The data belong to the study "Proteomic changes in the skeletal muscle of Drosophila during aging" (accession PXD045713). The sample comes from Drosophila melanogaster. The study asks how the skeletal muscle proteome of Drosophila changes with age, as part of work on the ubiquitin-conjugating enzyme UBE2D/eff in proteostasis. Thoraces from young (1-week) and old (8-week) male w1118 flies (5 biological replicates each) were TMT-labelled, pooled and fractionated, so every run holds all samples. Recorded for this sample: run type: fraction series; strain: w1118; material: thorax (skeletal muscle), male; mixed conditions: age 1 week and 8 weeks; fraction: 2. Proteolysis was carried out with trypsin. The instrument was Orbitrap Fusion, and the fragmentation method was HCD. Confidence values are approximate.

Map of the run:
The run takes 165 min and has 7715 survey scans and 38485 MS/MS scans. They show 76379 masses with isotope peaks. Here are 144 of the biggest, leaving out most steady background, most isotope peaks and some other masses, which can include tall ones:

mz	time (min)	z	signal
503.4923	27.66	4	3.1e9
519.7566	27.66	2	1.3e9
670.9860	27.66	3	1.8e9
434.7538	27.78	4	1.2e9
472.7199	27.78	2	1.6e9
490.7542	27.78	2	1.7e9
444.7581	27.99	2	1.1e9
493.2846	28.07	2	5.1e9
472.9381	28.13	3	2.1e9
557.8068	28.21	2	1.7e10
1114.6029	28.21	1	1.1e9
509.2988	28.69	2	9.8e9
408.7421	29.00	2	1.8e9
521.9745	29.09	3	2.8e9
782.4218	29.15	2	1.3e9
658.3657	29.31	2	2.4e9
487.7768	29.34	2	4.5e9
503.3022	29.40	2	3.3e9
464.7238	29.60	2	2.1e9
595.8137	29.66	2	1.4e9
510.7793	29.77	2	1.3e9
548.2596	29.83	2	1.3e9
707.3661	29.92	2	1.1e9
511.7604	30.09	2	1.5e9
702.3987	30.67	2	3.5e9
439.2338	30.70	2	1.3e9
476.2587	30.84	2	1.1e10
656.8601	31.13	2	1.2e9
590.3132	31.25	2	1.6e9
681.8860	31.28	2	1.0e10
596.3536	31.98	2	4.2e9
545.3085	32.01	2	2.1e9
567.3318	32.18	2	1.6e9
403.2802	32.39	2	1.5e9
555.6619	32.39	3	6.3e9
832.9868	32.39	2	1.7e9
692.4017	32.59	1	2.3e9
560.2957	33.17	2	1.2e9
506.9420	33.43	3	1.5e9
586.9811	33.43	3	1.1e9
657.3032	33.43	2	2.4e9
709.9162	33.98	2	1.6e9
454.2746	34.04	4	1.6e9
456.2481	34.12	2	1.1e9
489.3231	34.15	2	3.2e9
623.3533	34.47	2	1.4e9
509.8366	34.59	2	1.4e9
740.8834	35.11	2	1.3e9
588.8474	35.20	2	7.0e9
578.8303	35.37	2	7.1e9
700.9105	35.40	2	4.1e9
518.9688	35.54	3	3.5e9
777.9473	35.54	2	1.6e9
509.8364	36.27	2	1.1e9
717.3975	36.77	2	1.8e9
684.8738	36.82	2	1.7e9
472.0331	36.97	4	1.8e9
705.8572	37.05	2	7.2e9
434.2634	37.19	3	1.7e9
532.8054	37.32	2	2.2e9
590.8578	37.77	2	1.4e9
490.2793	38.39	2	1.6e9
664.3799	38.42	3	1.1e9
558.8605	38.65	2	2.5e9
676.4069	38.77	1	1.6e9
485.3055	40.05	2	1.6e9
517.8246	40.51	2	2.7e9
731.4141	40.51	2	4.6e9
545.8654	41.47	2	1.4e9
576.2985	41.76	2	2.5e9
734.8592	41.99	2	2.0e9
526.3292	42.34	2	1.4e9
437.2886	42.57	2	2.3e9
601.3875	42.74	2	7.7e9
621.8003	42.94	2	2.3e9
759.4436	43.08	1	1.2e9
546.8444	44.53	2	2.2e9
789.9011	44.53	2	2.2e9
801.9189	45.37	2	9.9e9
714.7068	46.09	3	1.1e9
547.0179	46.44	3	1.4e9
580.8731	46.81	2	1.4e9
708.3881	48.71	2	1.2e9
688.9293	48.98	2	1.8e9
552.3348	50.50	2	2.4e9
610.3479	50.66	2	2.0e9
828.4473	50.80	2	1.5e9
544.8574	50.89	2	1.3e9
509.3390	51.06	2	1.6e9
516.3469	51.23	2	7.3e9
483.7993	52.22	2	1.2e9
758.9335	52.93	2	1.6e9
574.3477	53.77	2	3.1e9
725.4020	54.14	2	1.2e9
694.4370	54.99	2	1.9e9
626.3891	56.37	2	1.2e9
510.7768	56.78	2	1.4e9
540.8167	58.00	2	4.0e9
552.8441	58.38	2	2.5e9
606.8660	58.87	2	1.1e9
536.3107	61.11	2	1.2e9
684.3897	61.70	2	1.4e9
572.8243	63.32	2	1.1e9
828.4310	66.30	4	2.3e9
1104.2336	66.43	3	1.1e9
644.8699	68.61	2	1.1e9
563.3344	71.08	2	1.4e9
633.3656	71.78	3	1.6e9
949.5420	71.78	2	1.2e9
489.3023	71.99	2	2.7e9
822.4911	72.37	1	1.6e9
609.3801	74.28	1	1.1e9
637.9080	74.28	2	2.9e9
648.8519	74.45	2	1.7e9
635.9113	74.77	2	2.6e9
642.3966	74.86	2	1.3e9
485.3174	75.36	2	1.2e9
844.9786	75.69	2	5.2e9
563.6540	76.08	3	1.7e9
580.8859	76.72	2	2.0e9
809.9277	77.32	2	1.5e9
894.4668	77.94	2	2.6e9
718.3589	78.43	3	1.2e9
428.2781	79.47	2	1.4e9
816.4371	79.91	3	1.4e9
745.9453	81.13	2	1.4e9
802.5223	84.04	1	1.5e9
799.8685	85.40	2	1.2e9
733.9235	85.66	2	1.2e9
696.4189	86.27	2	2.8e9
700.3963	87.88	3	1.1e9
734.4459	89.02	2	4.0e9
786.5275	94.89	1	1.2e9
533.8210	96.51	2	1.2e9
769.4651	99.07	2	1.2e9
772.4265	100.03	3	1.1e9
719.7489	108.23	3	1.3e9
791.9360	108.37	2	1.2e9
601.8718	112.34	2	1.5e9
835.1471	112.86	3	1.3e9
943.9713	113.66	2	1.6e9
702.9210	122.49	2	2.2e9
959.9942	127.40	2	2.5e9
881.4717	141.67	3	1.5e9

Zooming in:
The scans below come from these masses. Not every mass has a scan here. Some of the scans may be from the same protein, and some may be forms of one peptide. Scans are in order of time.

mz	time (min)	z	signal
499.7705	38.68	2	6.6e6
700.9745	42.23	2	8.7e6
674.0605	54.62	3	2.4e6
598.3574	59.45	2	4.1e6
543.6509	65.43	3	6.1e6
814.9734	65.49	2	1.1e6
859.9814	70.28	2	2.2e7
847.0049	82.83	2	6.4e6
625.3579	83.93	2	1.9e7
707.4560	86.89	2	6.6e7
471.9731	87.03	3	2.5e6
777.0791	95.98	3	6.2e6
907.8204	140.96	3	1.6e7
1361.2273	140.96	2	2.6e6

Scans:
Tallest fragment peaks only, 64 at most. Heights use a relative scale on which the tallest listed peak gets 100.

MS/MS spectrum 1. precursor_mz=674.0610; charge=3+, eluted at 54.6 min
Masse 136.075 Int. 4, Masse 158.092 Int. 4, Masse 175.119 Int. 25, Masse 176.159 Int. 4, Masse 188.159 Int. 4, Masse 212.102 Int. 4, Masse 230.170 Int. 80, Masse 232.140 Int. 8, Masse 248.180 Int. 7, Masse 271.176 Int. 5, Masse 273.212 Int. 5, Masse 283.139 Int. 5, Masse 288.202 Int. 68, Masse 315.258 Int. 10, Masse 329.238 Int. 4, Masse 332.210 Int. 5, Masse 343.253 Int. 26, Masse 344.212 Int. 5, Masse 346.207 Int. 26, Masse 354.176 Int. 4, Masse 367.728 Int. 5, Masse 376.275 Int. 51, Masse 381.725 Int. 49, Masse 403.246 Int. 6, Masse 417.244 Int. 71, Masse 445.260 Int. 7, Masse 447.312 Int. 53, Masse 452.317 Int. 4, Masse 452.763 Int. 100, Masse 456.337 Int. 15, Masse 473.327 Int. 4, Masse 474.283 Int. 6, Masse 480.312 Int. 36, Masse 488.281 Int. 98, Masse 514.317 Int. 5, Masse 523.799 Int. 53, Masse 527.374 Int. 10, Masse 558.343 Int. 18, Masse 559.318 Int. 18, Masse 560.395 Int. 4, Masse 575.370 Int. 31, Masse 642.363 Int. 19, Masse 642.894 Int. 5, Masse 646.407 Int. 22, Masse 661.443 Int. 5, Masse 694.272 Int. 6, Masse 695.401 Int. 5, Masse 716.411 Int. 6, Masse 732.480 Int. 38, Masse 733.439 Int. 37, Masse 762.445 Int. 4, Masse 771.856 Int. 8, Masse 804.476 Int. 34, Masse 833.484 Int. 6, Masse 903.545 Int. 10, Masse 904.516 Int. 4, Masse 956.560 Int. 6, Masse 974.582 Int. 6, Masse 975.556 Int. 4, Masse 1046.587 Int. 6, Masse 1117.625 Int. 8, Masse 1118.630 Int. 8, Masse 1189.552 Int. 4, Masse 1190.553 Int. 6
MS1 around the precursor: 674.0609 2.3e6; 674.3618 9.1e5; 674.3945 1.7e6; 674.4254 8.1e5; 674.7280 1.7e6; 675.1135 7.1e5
Top candidate: (tmt)-LHPNAAAAAAVASAQAK(tmt)
Confidence: 99%
Fragment assignments:
y1	376.275
y2	447.312
y3	575.370
y4	646.407
y5	733.439
y6	804.476
y7	903.545
y8	974.582
b1	343.253
b2	480.312
b4^2	346.207
b5	762.445
b5^2	381.725
b6	833.484
b6^2	417.244
b7	904.516
b7^2	452.763
b8	975.556
b8^2	488.281
b9	1046.587
b9^2	523.799
b10	1117.625
b10^2	559.318
y3-17	558.343
y5-17	716.411
a1	315.258
a2	452.317
int PN	212.102
int PNA	283.139
int PNAA	354.176
tag ion	230.170
b10 M+1	1118.630

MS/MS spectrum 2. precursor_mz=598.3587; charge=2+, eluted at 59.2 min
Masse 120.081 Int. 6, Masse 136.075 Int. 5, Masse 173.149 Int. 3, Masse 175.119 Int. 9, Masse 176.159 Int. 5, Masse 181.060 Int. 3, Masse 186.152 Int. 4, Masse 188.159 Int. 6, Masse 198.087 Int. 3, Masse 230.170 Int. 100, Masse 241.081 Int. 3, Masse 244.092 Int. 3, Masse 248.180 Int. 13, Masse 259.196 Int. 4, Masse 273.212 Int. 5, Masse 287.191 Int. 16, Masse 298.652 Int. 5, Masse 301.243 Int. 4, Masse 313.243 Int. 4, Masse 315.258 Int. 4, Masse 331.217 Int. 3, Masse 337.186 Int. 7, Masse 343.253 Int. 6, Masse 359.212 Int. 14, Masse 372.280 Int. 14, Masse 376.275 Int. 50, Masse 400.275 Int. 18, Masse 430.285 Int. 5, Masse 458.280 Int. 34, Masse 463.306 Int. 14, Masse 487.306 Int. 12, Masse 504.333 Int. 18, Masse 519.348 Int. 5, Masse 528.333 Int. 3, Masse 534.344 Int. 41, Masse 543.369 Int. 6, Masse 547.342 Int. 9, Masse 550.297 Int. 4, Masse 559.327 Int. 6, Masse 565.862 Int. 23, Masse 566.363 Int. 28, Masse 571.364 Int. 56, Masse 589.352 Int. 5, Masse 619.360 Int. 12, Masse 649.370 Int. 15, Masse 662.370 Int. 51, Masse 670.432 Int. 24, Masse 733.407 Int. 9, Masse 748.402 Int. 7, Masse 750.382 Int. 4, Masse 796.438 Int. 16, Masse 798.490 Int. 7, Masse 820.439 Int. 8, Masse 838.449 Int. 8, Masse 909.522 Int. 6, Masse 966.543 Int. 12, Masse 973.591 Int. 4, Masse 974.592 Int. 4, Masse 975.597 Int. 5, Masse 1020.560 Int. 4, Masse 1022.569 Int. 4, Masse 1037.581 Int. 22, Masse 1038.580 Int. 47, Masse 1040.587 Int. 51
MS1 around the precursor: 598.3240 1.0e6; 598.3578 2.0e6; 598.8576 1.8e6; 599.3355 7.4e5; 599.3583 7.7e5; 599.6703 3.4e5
Top candidate: (tmt)-GLFDSAK(tmt)
Confidence: 65%
Not ruled out: (tmt)-GLFDASK(tmt) (10%)
These differ by one swap of neighbours.
Fragment assignments (best match):
y1	376.275
y3	534.344
y4	649.370
y5	796.438
y6	909.522
b1	287.191
b2	400.275
b3	547.342
b4	662.370
b6	820.439
y2-17	430.285
a1	259.196
a2	372.280
a3	519.348
p-18^2	589.352
imm(F)	120.081
tag ion	230.170

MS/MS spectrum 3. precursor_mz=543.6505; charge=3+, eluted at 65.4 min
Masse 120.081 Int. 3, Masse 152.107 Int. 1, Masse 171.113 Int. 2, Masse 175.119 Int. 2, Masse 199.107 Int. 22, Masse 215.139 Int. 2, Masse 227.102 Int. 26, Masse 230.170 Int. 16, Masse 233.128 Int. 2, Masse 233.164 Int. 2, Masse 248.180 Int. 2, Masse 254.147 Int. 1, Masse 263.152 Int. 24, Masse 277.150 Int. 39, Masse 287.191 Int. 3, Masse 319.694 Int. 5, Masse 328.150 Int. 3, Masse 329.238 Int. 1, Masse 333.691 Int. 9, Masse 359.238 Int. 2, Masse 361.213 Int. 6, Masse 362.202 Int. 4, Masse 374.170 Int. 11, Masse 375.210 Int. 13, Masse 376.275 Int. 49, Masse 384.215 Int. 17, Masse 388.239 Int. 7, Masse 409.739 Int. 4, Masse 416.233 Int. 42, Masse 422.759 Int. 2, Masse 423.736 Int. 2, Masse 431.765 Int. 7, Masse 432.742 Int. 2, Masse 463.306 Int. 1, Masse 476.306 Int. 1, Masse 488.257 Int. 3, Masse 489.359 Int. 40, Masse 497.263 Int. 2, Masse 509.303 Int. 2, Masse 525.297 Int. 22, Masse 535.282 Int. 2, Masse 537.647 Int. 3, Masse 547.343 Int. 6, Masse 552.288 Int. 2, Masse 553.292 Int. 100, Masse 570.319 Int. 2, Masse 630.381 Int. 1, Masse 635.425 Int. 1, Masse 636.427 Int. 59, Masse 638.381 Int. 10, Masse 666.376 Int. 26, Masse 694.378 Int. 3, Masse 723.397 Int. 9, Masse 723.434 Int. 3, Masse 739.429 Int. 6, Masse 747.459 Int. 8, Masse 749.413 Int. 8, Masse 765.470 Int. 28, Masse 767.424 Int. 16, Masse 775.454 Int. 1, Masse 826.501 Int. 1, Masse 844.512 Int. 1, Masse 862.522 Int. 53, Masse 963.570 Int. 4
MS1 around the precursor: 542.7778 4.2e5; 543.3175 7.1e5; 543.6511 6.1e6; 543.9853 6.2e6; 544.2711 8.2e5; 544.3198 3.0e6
Top candidate: (tmt)-GEHLTPEFLK(tmt)
Confidence: 99%
Fragment assignments:
y1	376.275
y2	489.359
y3	636.427
y4	765.470
y5	862.522
y5^2	431.765
y6	963.570
b1	287.191
b2	416.233
b3	553.292
b3^2	277.150
b4	666.376
b4^2	333.691
b5	767.424
b5^2	384.215
b6^2	432.742
b7^2	497.263
y4-18	747.459
y5-18	844.512
y5-18^2	422.759
b3-18	535.282
b5-18	749.413
b5-18^2	375.210
b6-18^2	423.736
b7-18^2	488.257
a2	388.239
a3	525.297
a4	638.381
a5	739.429
p-18^3	537.647
int TP-28	171.113
int TP	199.107
int LT	215.139
int PE	227.102
int TPE	328.150
int PEF	374.170
imm(F)	120.081
tag ion	230.170

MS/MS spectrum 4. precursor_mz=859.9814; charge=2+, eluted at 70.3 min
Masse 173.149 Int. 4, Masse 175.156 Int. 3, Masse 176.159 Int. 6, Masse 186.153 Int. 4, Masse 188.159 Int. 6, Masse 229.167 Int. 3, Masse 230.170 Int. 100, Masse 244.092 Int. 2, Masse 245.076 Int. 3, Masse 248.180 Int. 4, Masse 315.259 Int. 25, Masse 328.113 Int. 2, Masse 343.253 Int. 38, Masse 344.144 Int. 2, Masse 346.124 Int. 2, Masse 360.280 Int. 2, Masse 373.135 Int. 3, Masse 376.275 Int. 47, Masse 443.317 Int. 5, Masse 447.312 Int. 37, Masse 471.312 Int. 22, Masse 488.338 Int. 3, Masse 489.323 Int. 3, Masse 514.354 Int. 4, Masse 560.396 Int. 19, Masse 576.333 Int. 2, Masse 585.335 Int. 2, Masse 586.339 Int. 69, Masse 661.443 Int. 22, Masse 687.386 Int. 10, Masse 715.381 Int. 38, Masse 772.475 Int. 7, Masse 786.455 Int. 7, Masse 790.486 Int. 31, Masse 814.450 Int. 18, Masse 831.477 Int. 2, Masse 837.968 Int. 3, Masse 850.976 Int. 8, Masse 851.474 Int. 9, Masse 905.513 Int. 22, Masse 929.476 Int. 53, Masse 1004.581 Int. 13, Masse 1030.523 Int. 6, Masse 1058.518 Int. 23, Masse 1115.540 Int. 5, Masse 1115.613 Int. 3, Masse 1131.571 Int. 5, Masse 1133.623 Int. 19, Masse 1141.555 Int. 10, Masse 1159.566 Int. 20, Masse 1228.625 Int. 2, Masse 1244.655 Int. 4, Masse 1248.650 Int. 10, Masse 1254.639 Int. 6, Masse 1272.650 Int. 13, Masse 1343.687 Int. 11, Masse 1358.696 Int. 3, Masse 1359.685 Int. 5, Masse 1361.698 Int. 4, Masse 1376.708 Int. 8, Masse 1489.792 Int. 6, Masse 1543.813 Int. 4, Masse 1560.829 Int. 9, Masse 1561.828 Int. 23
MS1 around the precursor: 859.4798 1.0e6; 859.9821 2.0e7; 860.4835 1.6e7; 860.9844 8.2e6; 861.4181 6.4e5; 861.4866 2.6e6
Top candidate: (tmt)-LQDEVDETLAK(tmt)
Confidence: 99%
Fragment assignments:
y1	376.275
y2	447.312
y3	560.396
y4	661.443
y5	790.486
y6	905.513
y7	1004.581
y8	1133.623
y9	1248.650
y10	1376.708
b1	343.253
b2	471.312
b3	586.339
b4	715.381
b5	814.450
b6	929.476
b7	1058.518
b8	1159.566
b9	1272.650
b10	1343.687
y5-18	772.475
y8-18	1115.613
y10-18	1358.696
y10-17	1359.685
b8-18	1141.555
b9-18	1254.639
a1	315.259
a2	443.317
a4	687.386
a5	786.455
a7	1030.523
a8	1131.571
a9	1244.655
p-18^2	850.976
p-17^2	851.474
int QD	244.092
int DE	245.076
int DET-18	328.113
int DEV	344.144
int DET	346.124
int QDE	373.135
tag ion	230.170

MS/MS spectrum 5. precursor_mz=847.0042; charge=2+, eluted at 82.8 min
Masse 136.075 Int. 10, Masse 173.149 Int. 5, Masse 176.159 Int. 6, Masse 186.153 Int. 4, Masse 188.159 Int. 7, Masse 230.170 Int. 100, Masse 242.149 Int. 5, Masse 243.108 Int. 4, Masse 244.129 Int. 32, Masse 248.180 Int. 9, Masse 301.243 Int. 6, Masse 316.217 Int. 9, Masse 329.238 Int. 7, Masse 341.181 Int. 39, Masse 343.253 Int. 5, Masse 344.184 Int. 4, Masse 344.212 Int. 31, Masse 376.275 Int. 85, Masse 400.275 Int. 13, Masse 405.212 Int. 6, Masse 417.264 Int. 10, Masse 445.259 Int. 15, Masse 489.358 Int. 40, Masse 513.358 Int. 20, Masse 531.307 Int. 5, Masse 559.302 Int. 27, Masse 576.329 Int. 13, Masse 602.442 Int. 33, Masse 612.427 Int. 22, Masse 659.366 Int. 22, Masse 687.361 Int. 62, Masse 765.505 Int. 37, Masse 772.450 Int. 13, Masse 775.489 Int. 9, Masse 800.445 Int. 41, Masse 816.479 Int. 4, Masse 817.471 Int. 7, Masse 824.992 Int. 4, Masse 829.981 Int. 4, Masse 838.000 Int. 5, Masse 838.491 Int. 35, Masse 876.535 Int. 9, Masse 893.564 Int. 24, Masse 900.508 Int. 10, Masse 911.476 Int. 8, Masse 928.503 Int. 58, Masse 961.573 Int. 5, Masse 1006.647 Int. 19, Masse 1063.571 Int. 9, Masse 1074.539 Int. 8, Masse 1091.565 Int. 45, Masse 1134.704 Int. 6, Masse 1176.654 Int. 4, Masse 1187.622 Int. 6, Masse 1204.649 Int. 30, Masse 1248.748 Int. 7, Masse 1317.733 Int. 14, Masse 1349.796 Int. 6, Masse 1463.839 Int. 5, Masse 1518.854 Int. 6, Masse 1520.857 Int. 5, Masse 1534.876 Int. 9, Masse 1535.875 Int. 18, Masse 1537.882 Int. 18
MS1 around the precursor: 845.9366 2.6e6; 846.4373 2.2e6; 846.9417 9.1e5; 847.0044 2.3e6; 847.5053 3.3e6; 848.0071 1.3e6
Top candidate: (tmt)-NTNQLQYLIK(tmt)
Confidence: 99%
Fragment assignments:
y1	376.275
y2	489.358
y3	602.442
y4	765.505
y5	893.564
y6	1006.647
y7	1134.704
y8	1248.748
y9	1349.796
b1	344.212
b2	445.259
b3	559.302
b4	687.361
b5	800.445
b6	928.503
b7	1091.565
b8	1204.649
b9	1317.733
y5-17	876.535
b6-17	911.476
b7-17	1074.539
b8-17	1187.622
a1	316.217
a2	417.264
a3	531.307
a4	659.366
a5	772.450
a6	900.508
a7	1063.571
a8	1176.654
p-18^2	838.000
p-17^2	838.491
int QL	242.149
int NQ	243.108
int LQY	405.212
imm(Y)	136.075
tag ion	230.170

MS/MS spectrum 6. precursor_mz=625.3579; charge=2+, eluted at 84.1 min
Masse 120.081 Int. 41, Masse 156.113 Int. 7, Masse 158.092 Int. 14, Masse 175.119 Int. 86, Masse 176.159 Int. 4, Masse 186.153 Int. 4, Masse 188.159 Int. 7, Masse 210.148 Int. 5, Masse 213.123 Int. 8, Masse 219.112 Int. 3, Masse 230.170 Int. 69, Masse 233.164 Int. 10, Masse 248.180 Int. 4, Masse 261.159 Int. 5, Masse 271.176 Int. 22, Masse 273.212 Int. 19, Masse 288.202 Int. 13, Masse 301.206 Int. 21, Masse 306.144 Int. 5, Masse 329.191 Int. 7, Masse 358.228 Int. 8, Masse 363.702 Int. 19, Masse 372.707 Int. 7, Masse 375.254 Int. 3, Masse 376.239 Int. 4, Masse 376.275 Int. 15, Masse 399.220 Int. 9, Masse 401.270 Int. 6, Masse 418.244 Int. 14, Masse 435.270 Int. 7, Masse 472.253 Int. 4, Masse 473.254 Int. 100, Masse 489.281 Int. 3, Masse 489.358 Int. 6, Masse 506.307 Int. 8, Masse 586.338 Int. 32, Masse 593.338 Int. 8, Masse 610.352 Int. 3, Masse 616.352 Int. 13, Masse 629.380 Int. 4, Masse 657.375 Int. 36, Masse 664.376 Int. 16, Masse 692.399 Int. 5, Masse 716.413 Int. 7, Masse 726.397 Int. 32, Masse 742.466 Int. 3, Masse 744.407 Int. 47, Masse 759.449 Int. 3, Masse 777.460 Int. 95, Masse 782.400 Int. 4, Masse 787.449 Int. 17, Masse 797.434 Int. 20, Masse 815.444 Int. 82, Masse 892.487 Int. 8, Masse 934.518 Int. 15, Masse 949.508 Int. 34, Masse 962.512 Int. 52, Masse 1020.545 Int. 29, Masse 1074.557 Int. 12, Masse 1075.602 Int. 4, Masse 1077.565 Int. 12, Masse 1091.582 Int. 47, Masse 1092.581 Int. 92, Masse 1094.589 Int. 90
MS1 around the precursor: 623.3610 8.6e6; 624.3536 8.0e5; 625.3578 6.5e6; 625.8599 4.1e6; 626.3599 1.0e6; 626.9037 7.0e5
Top candidate: (tmt)-AGDIASAFLR
Confidence: 99%
Fragment assignments:
y1	175.119
y2	288.202
y3	435.270
y4	506.307
y5	593.338
y6	664.376
y7	777.460
y8	892.487
y9	949.508
b1	301.206
b2	358.228
b3	473.254
b4	586.338
b5	657.375
b6	744.407
b7	815.444
b8	962.512
b9	1075.602
y1-17	158.092
y2-17	271.176
y3-17	418.244
y4-17	489.281
y7-18	759.449
b6-18	726.397
b7-18	797.434
a1	273.212
a5	629.380
a6	716.413
a7	787.449
a8	934.518
p-18^2	616.352
int AF	219.112
int FL-28	233.164
int FL	261.159
int SAF	306.144
imm(F)	120.081
tag ion	230.170

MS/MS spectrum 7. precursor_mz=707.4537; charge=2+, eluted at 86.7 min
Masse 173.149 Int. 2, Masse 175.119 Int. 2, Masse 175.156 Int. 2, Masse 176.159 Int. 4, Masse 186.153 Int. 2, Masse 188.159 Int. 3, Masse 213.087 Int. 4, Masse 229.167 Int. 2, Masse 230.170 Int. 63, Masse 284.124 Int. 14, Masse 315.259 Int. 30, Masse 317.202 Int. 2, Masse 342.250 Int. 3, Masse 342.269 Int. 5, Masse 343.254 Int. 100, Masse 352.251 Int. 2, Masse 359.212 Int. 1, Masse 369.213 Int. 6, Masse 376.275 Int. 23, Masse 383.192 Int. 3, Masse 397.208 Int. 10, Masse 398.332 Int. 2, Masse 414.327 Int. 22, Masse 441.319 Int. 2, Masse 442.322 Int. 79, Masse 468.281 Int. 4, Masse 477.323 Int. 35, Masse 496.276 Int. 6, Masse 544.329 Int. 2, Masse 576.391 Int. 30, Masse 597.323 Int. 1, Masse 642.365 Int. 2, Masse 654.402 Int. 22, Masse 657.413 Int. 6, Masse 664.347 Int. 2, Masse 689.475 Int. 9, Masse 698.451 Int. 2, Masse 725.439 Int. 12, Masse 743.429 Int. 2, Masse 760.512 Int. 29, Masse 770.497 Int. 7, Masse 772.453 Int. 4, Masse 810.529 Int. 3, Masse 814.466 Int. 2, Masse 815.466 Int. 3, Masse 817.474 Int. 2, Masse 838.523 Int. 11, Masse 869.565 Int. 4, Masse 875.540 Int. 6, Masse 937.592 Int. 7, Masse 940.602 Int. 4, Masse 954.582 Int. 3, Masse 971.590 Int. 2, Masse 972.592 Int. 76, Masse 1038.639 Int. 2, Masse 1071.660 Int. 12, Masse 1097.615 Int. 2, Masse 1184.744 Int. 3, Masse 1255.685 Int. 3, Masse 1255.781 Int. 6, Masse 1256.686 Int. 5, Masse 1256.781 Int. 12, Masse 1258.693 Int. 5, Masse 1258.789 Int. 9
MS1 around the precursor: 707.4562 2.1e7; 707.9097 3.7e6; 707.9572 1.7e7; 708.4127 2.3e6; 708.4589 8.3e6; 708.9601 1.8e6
Top candidate: (tmt)-LVPDAIVTK(tmt)
Confidence: 99%
Fragment assignments:
y1	376.275
y2	477.323
y3	576.391
y4	689.475
y5	760.512
y6	875.540
y7	972.592
y8	1071.660
b1	343.254
b2	442.322
b4	654.402
b5	725.439
b6	838.523
b7	937.592
b8	1038.639
y7-18	954.582
a1	315.259
a2	414.327
a6	810.529
p-18^2	698.451
int PD	213.087
int PDA	284.124
int VPDA	383.192
int PDAI	397.208
int PDAIV	496.276
int PDAIVT	597.323
tag ion	230.170

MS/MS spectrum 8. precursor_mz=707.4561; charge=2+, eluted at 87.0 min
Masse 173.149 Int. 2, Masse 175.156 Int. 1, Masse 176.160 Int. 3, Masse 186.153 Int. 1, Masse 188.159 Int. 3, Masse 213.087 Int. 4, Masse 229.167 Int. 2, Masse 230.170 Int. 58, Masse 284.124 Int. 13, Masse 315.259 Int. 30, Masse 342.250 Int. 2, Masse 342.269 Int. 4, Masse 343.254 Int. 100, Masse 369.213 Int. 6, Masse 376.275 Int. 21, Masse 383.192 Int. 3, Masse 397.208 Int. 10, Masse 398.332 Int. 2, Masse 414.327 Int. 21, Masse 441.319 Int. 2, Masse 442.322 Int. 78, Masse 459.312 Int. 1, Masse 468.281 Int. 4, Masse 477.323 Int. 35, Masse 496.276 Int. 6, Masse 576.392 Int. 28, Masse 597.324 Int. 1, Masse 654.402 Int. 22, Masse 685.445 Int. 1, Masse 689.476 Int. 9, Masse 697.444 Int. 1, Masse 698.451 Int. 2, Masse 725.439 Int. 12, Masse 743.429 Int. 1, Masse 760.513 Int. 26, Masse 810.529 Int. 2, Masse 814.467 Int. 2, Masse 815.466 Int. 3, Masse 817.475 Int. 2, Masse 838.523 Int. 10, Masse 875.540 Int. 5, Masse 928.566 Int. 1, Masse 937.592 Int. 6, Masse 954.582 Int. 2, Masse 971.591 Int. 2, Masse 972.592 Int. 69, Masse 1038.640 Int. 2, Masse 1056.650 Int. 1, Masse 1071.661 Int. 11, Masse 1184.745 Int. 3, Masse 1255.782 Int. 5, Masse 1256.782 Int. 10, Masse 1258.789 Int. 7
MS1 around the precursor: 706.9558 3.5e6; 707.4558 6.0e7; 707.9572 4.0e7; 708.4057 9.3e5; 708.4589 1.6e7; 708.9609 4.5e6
The same precursor as scan 7 and at about the same time. The peaks in common include scan 7's y1, y2, y3, y4, y5, y6, y7 and y8.
Top candidate: (tmt)-LVPDAIVTK(tmt)
Confidence: 99%
Fragment assignments:
y1	376.275
y2	477.323
y3	576.392
y4	689.476
y5	760.513
y6	875.540
y7	972.592
y8	1071.661
b1	343.254
b2	442.322
b4	654.402
b5	725.439
b6	838.523
b7	937.592
b8	1038.640
y2-18	459.312
y7-18	954.582
a1	315.259
a2	414.327
a5	697.444
a6	810.529
p-18^2	698.451
int PD	213.087
int PDA	284.124
int VPDA	383.192
int PDAI	397.208
int PDAIV	496.276
int PDAIVT	597.324
tag ion	230.170

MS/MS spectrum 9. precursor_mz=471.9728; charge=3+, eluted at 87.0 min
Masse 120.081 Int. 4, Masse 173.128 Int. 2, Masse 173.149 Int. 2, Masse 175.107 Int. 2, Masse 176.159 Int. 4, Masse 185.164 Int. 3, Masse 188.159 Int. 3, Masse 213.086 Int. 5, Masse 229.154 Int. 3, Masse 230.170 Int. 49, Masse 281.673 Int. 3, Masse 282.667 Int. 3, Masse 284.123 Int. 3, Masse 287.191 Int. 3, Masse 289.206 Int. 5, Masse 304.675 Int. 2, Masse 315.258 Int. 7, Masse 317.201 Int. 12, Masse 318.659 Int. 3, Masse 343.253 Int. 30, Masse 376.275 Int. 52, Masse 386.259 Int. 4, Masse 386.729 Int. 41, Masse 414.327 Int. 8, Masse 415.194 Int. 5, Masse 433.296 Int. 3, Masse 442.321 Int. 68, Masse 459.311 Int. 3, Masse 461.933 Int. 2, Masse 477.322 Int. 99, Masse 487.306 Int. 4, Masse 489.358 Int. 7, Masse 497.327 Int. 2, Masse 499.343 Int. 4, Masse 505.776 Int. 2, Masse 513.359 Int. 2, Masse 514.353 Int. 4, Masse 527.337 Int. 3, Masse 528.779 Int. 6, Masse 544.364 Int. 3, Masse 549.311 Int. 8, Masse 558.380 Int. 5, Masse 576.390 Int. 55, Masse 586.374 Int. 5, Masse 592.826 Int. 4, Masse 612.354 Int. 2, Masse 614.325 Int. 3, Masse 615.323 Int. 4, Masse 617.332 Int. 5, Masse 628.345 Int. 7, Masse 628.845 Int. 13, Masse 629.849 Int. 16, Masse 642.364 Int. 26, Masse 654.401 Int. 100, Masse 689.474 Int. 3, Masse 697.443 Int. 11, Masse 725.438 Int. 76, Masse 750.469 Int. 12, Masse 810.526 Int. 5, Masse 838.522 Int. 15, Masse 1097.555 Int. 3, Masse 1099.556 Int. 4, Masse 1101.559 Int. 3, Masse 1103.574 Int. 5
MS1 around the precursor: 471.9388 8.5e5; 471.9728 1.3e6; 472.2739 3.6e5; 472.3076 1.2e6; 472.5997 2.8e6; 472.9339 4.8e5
Same neutral mass as scan 8, at another charge and at about the same time. Recurring here: that scan's b2, b4, b5, b6, y1, y2, y3 and y4.
Top candidate: (tmt)-LVPDAIVTK(tmt)
Confidence: 99%
Fragment assignments:
y1	376.275
y2	477.322
y3	576.390
y4	689.474
b1	343.253
b2	442.321
b4	654.401
b5	725.438
b6	838.522
y2-18	459.311
y3-18	558.380
a1	315.258
a2	414.327
a5	697.443
a6	810.526
int PD	213.086
int PDA	284.123
tag ion	230.170

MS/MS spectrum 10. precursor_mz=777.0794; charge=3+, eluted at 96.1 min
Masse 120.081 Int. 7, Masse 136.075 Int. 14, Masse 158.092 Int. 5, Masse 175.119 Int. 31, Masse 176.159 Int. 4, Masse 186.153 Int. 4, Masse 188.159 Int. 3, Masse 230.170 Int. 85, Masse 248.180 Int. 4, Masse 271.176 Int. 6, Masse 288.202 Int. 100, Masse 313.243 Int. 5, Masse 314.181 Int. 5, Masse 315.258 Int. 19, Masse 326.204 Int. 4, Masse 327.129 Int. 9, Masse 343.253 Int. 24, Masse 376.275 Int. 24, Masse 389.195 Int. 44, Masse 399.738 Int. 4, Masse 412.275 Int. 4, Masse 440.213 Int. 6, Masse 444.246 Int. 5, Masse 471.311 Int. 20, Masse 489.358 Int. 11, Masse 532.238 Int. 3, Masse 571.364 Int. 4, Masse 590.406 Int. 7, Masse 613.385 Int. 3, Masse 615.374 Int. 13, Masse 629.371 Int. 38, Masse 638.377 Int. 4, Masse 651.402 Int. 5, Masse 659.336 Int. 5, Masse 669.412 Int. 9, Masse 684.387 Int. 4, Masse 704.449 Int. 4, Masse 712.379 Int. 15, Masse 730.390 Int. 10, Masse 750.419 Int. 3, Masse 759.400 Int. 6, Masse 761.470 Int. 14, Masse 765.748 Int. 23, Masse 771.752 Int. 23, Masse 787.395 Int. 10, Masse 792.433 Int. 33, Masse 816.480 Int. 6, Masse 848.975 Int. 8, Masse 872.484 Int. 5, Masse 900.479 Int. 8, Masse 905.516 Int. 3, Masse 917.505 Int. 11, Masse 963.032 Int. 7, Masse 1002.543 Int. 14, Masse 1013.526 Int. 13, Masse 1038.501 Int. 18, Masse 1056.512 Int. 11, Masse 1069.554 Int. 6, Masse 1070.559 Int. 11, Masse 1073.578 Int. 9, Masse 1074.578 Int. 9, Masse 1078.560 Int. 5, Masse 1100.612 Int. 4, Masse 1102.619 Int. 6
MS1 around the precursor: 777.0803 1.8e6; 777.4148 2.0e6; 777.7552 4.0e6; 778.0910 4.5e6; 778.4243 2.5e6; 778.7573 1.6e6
Top candidate: (tmt)-IQPTFADAYSNMGNTLK(tmt)
Confidence: 99%
Fragment assignments:
y1	376.275
y2	489.358
y3	590.406
y4	704.449
y5	761.470
b1	343.253
b2	471.311
b4	669.412
b5	816.480
b7	1002.543
b8	1073.578
b4-18	651.402
a1	315.258
int PTFAD	532.238
imm(F)	120.081
imm(Y)	136.075
tag ion	230.170
b8 M+1	1074.578

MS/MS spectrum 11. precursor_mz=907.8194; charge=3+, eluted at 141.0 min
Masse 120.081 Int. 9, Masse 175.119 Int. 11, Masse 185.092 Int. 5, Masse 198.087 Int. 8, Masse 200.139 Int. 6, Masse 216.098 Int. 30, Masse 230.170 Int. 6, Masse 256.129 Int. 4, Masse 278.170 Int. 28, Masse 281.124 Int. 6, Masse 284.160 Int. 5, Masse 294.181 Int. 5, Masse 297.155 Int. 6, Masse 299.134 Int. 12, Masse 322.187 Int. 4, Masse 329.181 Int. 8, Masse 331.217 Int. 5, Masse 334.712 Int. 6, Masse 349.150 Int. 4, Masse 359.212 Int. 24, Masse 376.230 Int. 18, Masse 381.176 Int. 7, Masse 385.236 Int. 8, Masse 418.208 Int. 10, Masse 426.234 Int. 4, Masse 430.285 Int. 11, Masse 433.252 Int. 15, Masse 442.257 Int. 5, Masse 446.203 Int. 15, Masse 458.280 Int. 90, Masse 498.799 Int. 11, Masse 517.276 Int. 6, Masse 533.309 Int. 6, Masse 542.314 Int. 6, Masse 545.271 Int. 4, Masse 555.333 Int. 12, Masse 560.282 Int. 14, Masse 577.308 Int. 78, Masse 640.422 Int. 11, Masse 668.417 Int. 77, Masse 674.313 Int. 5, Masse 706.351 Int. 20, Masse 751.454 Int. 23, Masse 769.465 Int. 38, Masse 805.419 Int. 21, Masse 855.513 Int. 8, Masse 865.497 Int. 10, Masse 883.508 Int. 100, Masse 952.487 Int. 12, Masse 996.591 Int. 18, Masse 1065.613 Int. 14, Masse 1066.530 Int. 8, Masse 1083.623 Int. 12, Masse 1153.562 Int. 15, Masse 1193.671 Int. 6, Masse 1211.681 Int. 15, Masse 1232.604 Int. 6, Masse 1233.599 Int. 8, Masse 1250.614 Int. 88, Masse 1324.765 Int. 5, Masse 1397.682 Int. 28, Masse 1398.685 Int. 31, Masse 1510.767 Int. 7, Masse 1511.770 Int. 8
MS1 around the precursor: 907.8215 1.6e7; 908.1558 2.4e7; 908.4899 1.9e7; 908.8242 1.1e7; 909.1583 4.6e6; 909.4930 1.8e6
Top candidate: (tmt)-EVPITNISQIFPSNFVEPSAFR
Confidence: 99%
Fragment assignments:
y1	175.119
y2	322.187
y5	577.308
y6	706.351
y7	805.419
y8	952.487
y9	1066.530
y10	1153.562
y11	1250.614
y12	1397.682
y13	1510.767
b1	359.212
b2	458.280
b3	555.333
b4	668.417
b5	769.465
b6	883.508
b7	996.591
b8	1083.623
b9	1211.681
b10	1324.765
y5-17	560.282
y11-18	1232.604
b5-18	751.454
b6-18	865.497
b8-18	1065.613
b9-18	1193.671
a1	331.217
a2	430.285
a4	640.422
a6	855.513
int PS	185.092
int TN-18	198.087
int TN	216.098
int PSA	256.129
int PSN-18	281.124
int PSN	299.134
int ITN	329.181
int SNF	349.150
int PITN	426.234
int FPSN	446.203
int PSNFV	545.271
int PSNFVE	674.313
imm(F)	120.081
tag ion	230.170
y11-18 M+1	1233.599
y12 M+1	1398.685
y13 M+1	1511.770

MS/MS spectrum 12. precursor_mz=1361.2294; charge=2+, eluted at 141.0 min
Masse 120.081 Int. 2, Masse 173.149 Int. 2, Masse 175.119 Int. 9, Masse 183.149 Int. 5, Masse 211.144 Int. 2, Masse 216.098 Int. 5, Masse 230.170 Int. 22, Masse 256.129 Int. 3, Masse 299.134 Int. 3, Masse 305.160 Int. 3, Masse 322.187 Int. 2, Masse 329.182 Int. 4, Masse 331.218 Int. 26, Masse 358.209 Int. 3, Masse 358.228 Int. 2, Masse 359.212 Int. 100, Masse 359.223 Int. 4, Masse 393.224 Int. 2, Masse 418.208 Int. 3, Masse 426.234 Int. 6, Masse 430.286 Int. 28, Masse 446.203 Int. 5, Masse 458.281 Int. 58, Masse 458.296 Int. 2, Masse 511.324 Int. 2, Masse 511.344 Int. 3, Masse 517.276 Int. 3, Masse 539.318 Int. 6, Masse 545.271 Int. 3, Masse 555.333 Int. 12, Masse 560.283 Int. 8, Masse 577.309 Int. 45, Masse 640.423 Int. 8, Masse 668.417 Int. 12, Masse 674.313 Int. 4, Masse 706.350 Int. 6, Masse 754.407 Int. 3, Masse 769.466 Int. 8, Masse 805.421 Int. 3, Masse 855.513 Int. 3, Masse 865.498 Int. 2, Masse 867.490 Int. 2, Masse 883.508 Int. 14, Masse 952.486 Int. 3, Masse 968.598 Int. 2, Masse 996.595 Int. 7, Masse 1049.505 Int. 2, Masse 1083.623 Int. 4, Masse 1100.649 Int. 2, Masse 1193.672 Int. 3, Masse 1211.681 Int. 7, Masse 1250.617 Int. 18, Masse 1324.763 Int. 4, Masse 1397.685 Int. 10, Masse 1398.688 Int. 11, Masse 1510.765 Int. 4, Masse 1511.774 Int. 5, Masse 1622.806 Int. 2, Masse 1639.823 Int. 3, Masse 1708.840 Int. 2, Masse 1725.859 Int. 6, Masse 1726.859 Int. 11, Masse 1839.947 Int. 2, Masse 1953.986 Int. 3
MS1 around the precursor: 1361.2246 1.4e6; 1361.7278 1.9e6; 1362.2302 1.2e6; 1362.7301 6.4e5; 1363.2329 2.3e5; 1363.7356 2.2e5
The same neutral mass as scan 11, in a different charge state and at about the same time. The peaks in common include that scan's y2, y5, y6, y7, y8, y11, y12 and y13.
Top candidate: (tmt)-EVPITNISQIFPSNFVEPSAFR
Confidence: 99%
Fragment assignments:
y1	175.119
y2	322.187
y3	393.224
y5	577.309
y6	706.350
y7	805.421
y8	952.486
y11	1250.617
y12	1397.685
y13	1510.765
y15	1725.859
b1	359.212
b2	458.281
b3	555.333
b4	668.417
b5	769.466
b6	883.508
b7	996.595
b8	1083.623
b9	1211.681
b10	1324.763
y2-17	305.160
y5-17	560.283
y9-17	1049.505
y15-17	1708.840
b6-18	865.498
b9-18	1193.672
a1	331.218
a2	430.286
a4	640.423
a6	855.513
a7	968.598
int PI-28	183.149
int PI	211.144
int TN	216.098
int PSA	256.129
int PSN	299.134
int ITN	329.182
int PITN	426.234
int FPSN	446.203
int PITNI	539.318
int PSNFV	545.271
int PSNFVE	674.313
imm(F)	120.081
tag ion	230.170
y12 M+1	1398.688
y13 M+1	1511.774
y15 M+1	1726.859

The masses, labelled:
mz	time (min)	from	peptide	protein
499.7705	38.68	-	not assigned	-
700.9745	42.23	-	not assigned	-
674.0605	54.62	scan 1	(tmt)-LHPNAAAAAAVASAQAK(tmt)	fs(1)h
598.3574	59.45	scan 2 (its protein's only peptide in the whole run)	(tmt)-GLFDSAK(tmt) (uncertain)	lola, if the peptide is right (rests on one peptide)
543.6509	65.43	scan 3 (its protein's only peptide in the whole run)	(tmt)-GEHLTPEFLK(tmt)	MIP15314p (D2NUG2) (rests on one peptide)
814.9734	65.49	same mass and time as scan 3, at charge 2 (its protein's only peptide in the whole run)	(tmt)-GEHLTPEFLK(tmt)	MIP15314p (D2NUG2) (rests on one peptide)
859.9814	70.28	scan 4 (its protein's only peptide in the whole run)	(tmt)-LQDEVDETLAK(tmt)	Cyp6d4 (rests on one peptide)
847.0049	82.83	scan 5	(tmt)-NTNQLQYLIK(tmt)	fs(1)h
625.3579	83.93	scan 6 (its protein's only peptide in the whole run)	(tmt)-AGDIASAFLR	ER membrane protein complex subunit 1 (F0JAM8) (rests on one peptide)
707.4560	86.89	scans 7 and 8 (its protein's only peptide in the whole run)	(tmt)-LVPDAIVTK(tmt)	Ak3 (rests on one peptide)
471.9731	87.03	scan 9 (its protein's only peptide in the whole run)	(tmt)-LVPDAIVTK(tmt)	Ak3 (rests on one peptide)
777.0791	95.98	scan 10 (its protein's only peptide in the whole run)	(tmt)-IQPTFADAYSNMGNTLK(tmt)	sxc (rests on one peptide)
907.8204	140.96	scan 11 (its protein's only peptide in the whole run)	(tmt)-EVPITNISQIFPSNFVEPSAFR	MoxGM95 (rests on one peptide)
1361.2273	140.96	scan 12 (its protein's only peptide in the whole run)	(tmt)-EVPITNISQIFPSNFVEPSAFR	MoxGM95 (rests on one peptide)

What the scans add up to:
- Scans 1 and 5: 2 peptides of Homeotic protein female sterile (fs(1)h, P13709). These scans cover residues 35-44 and 1611-1627 of its 2038 residues.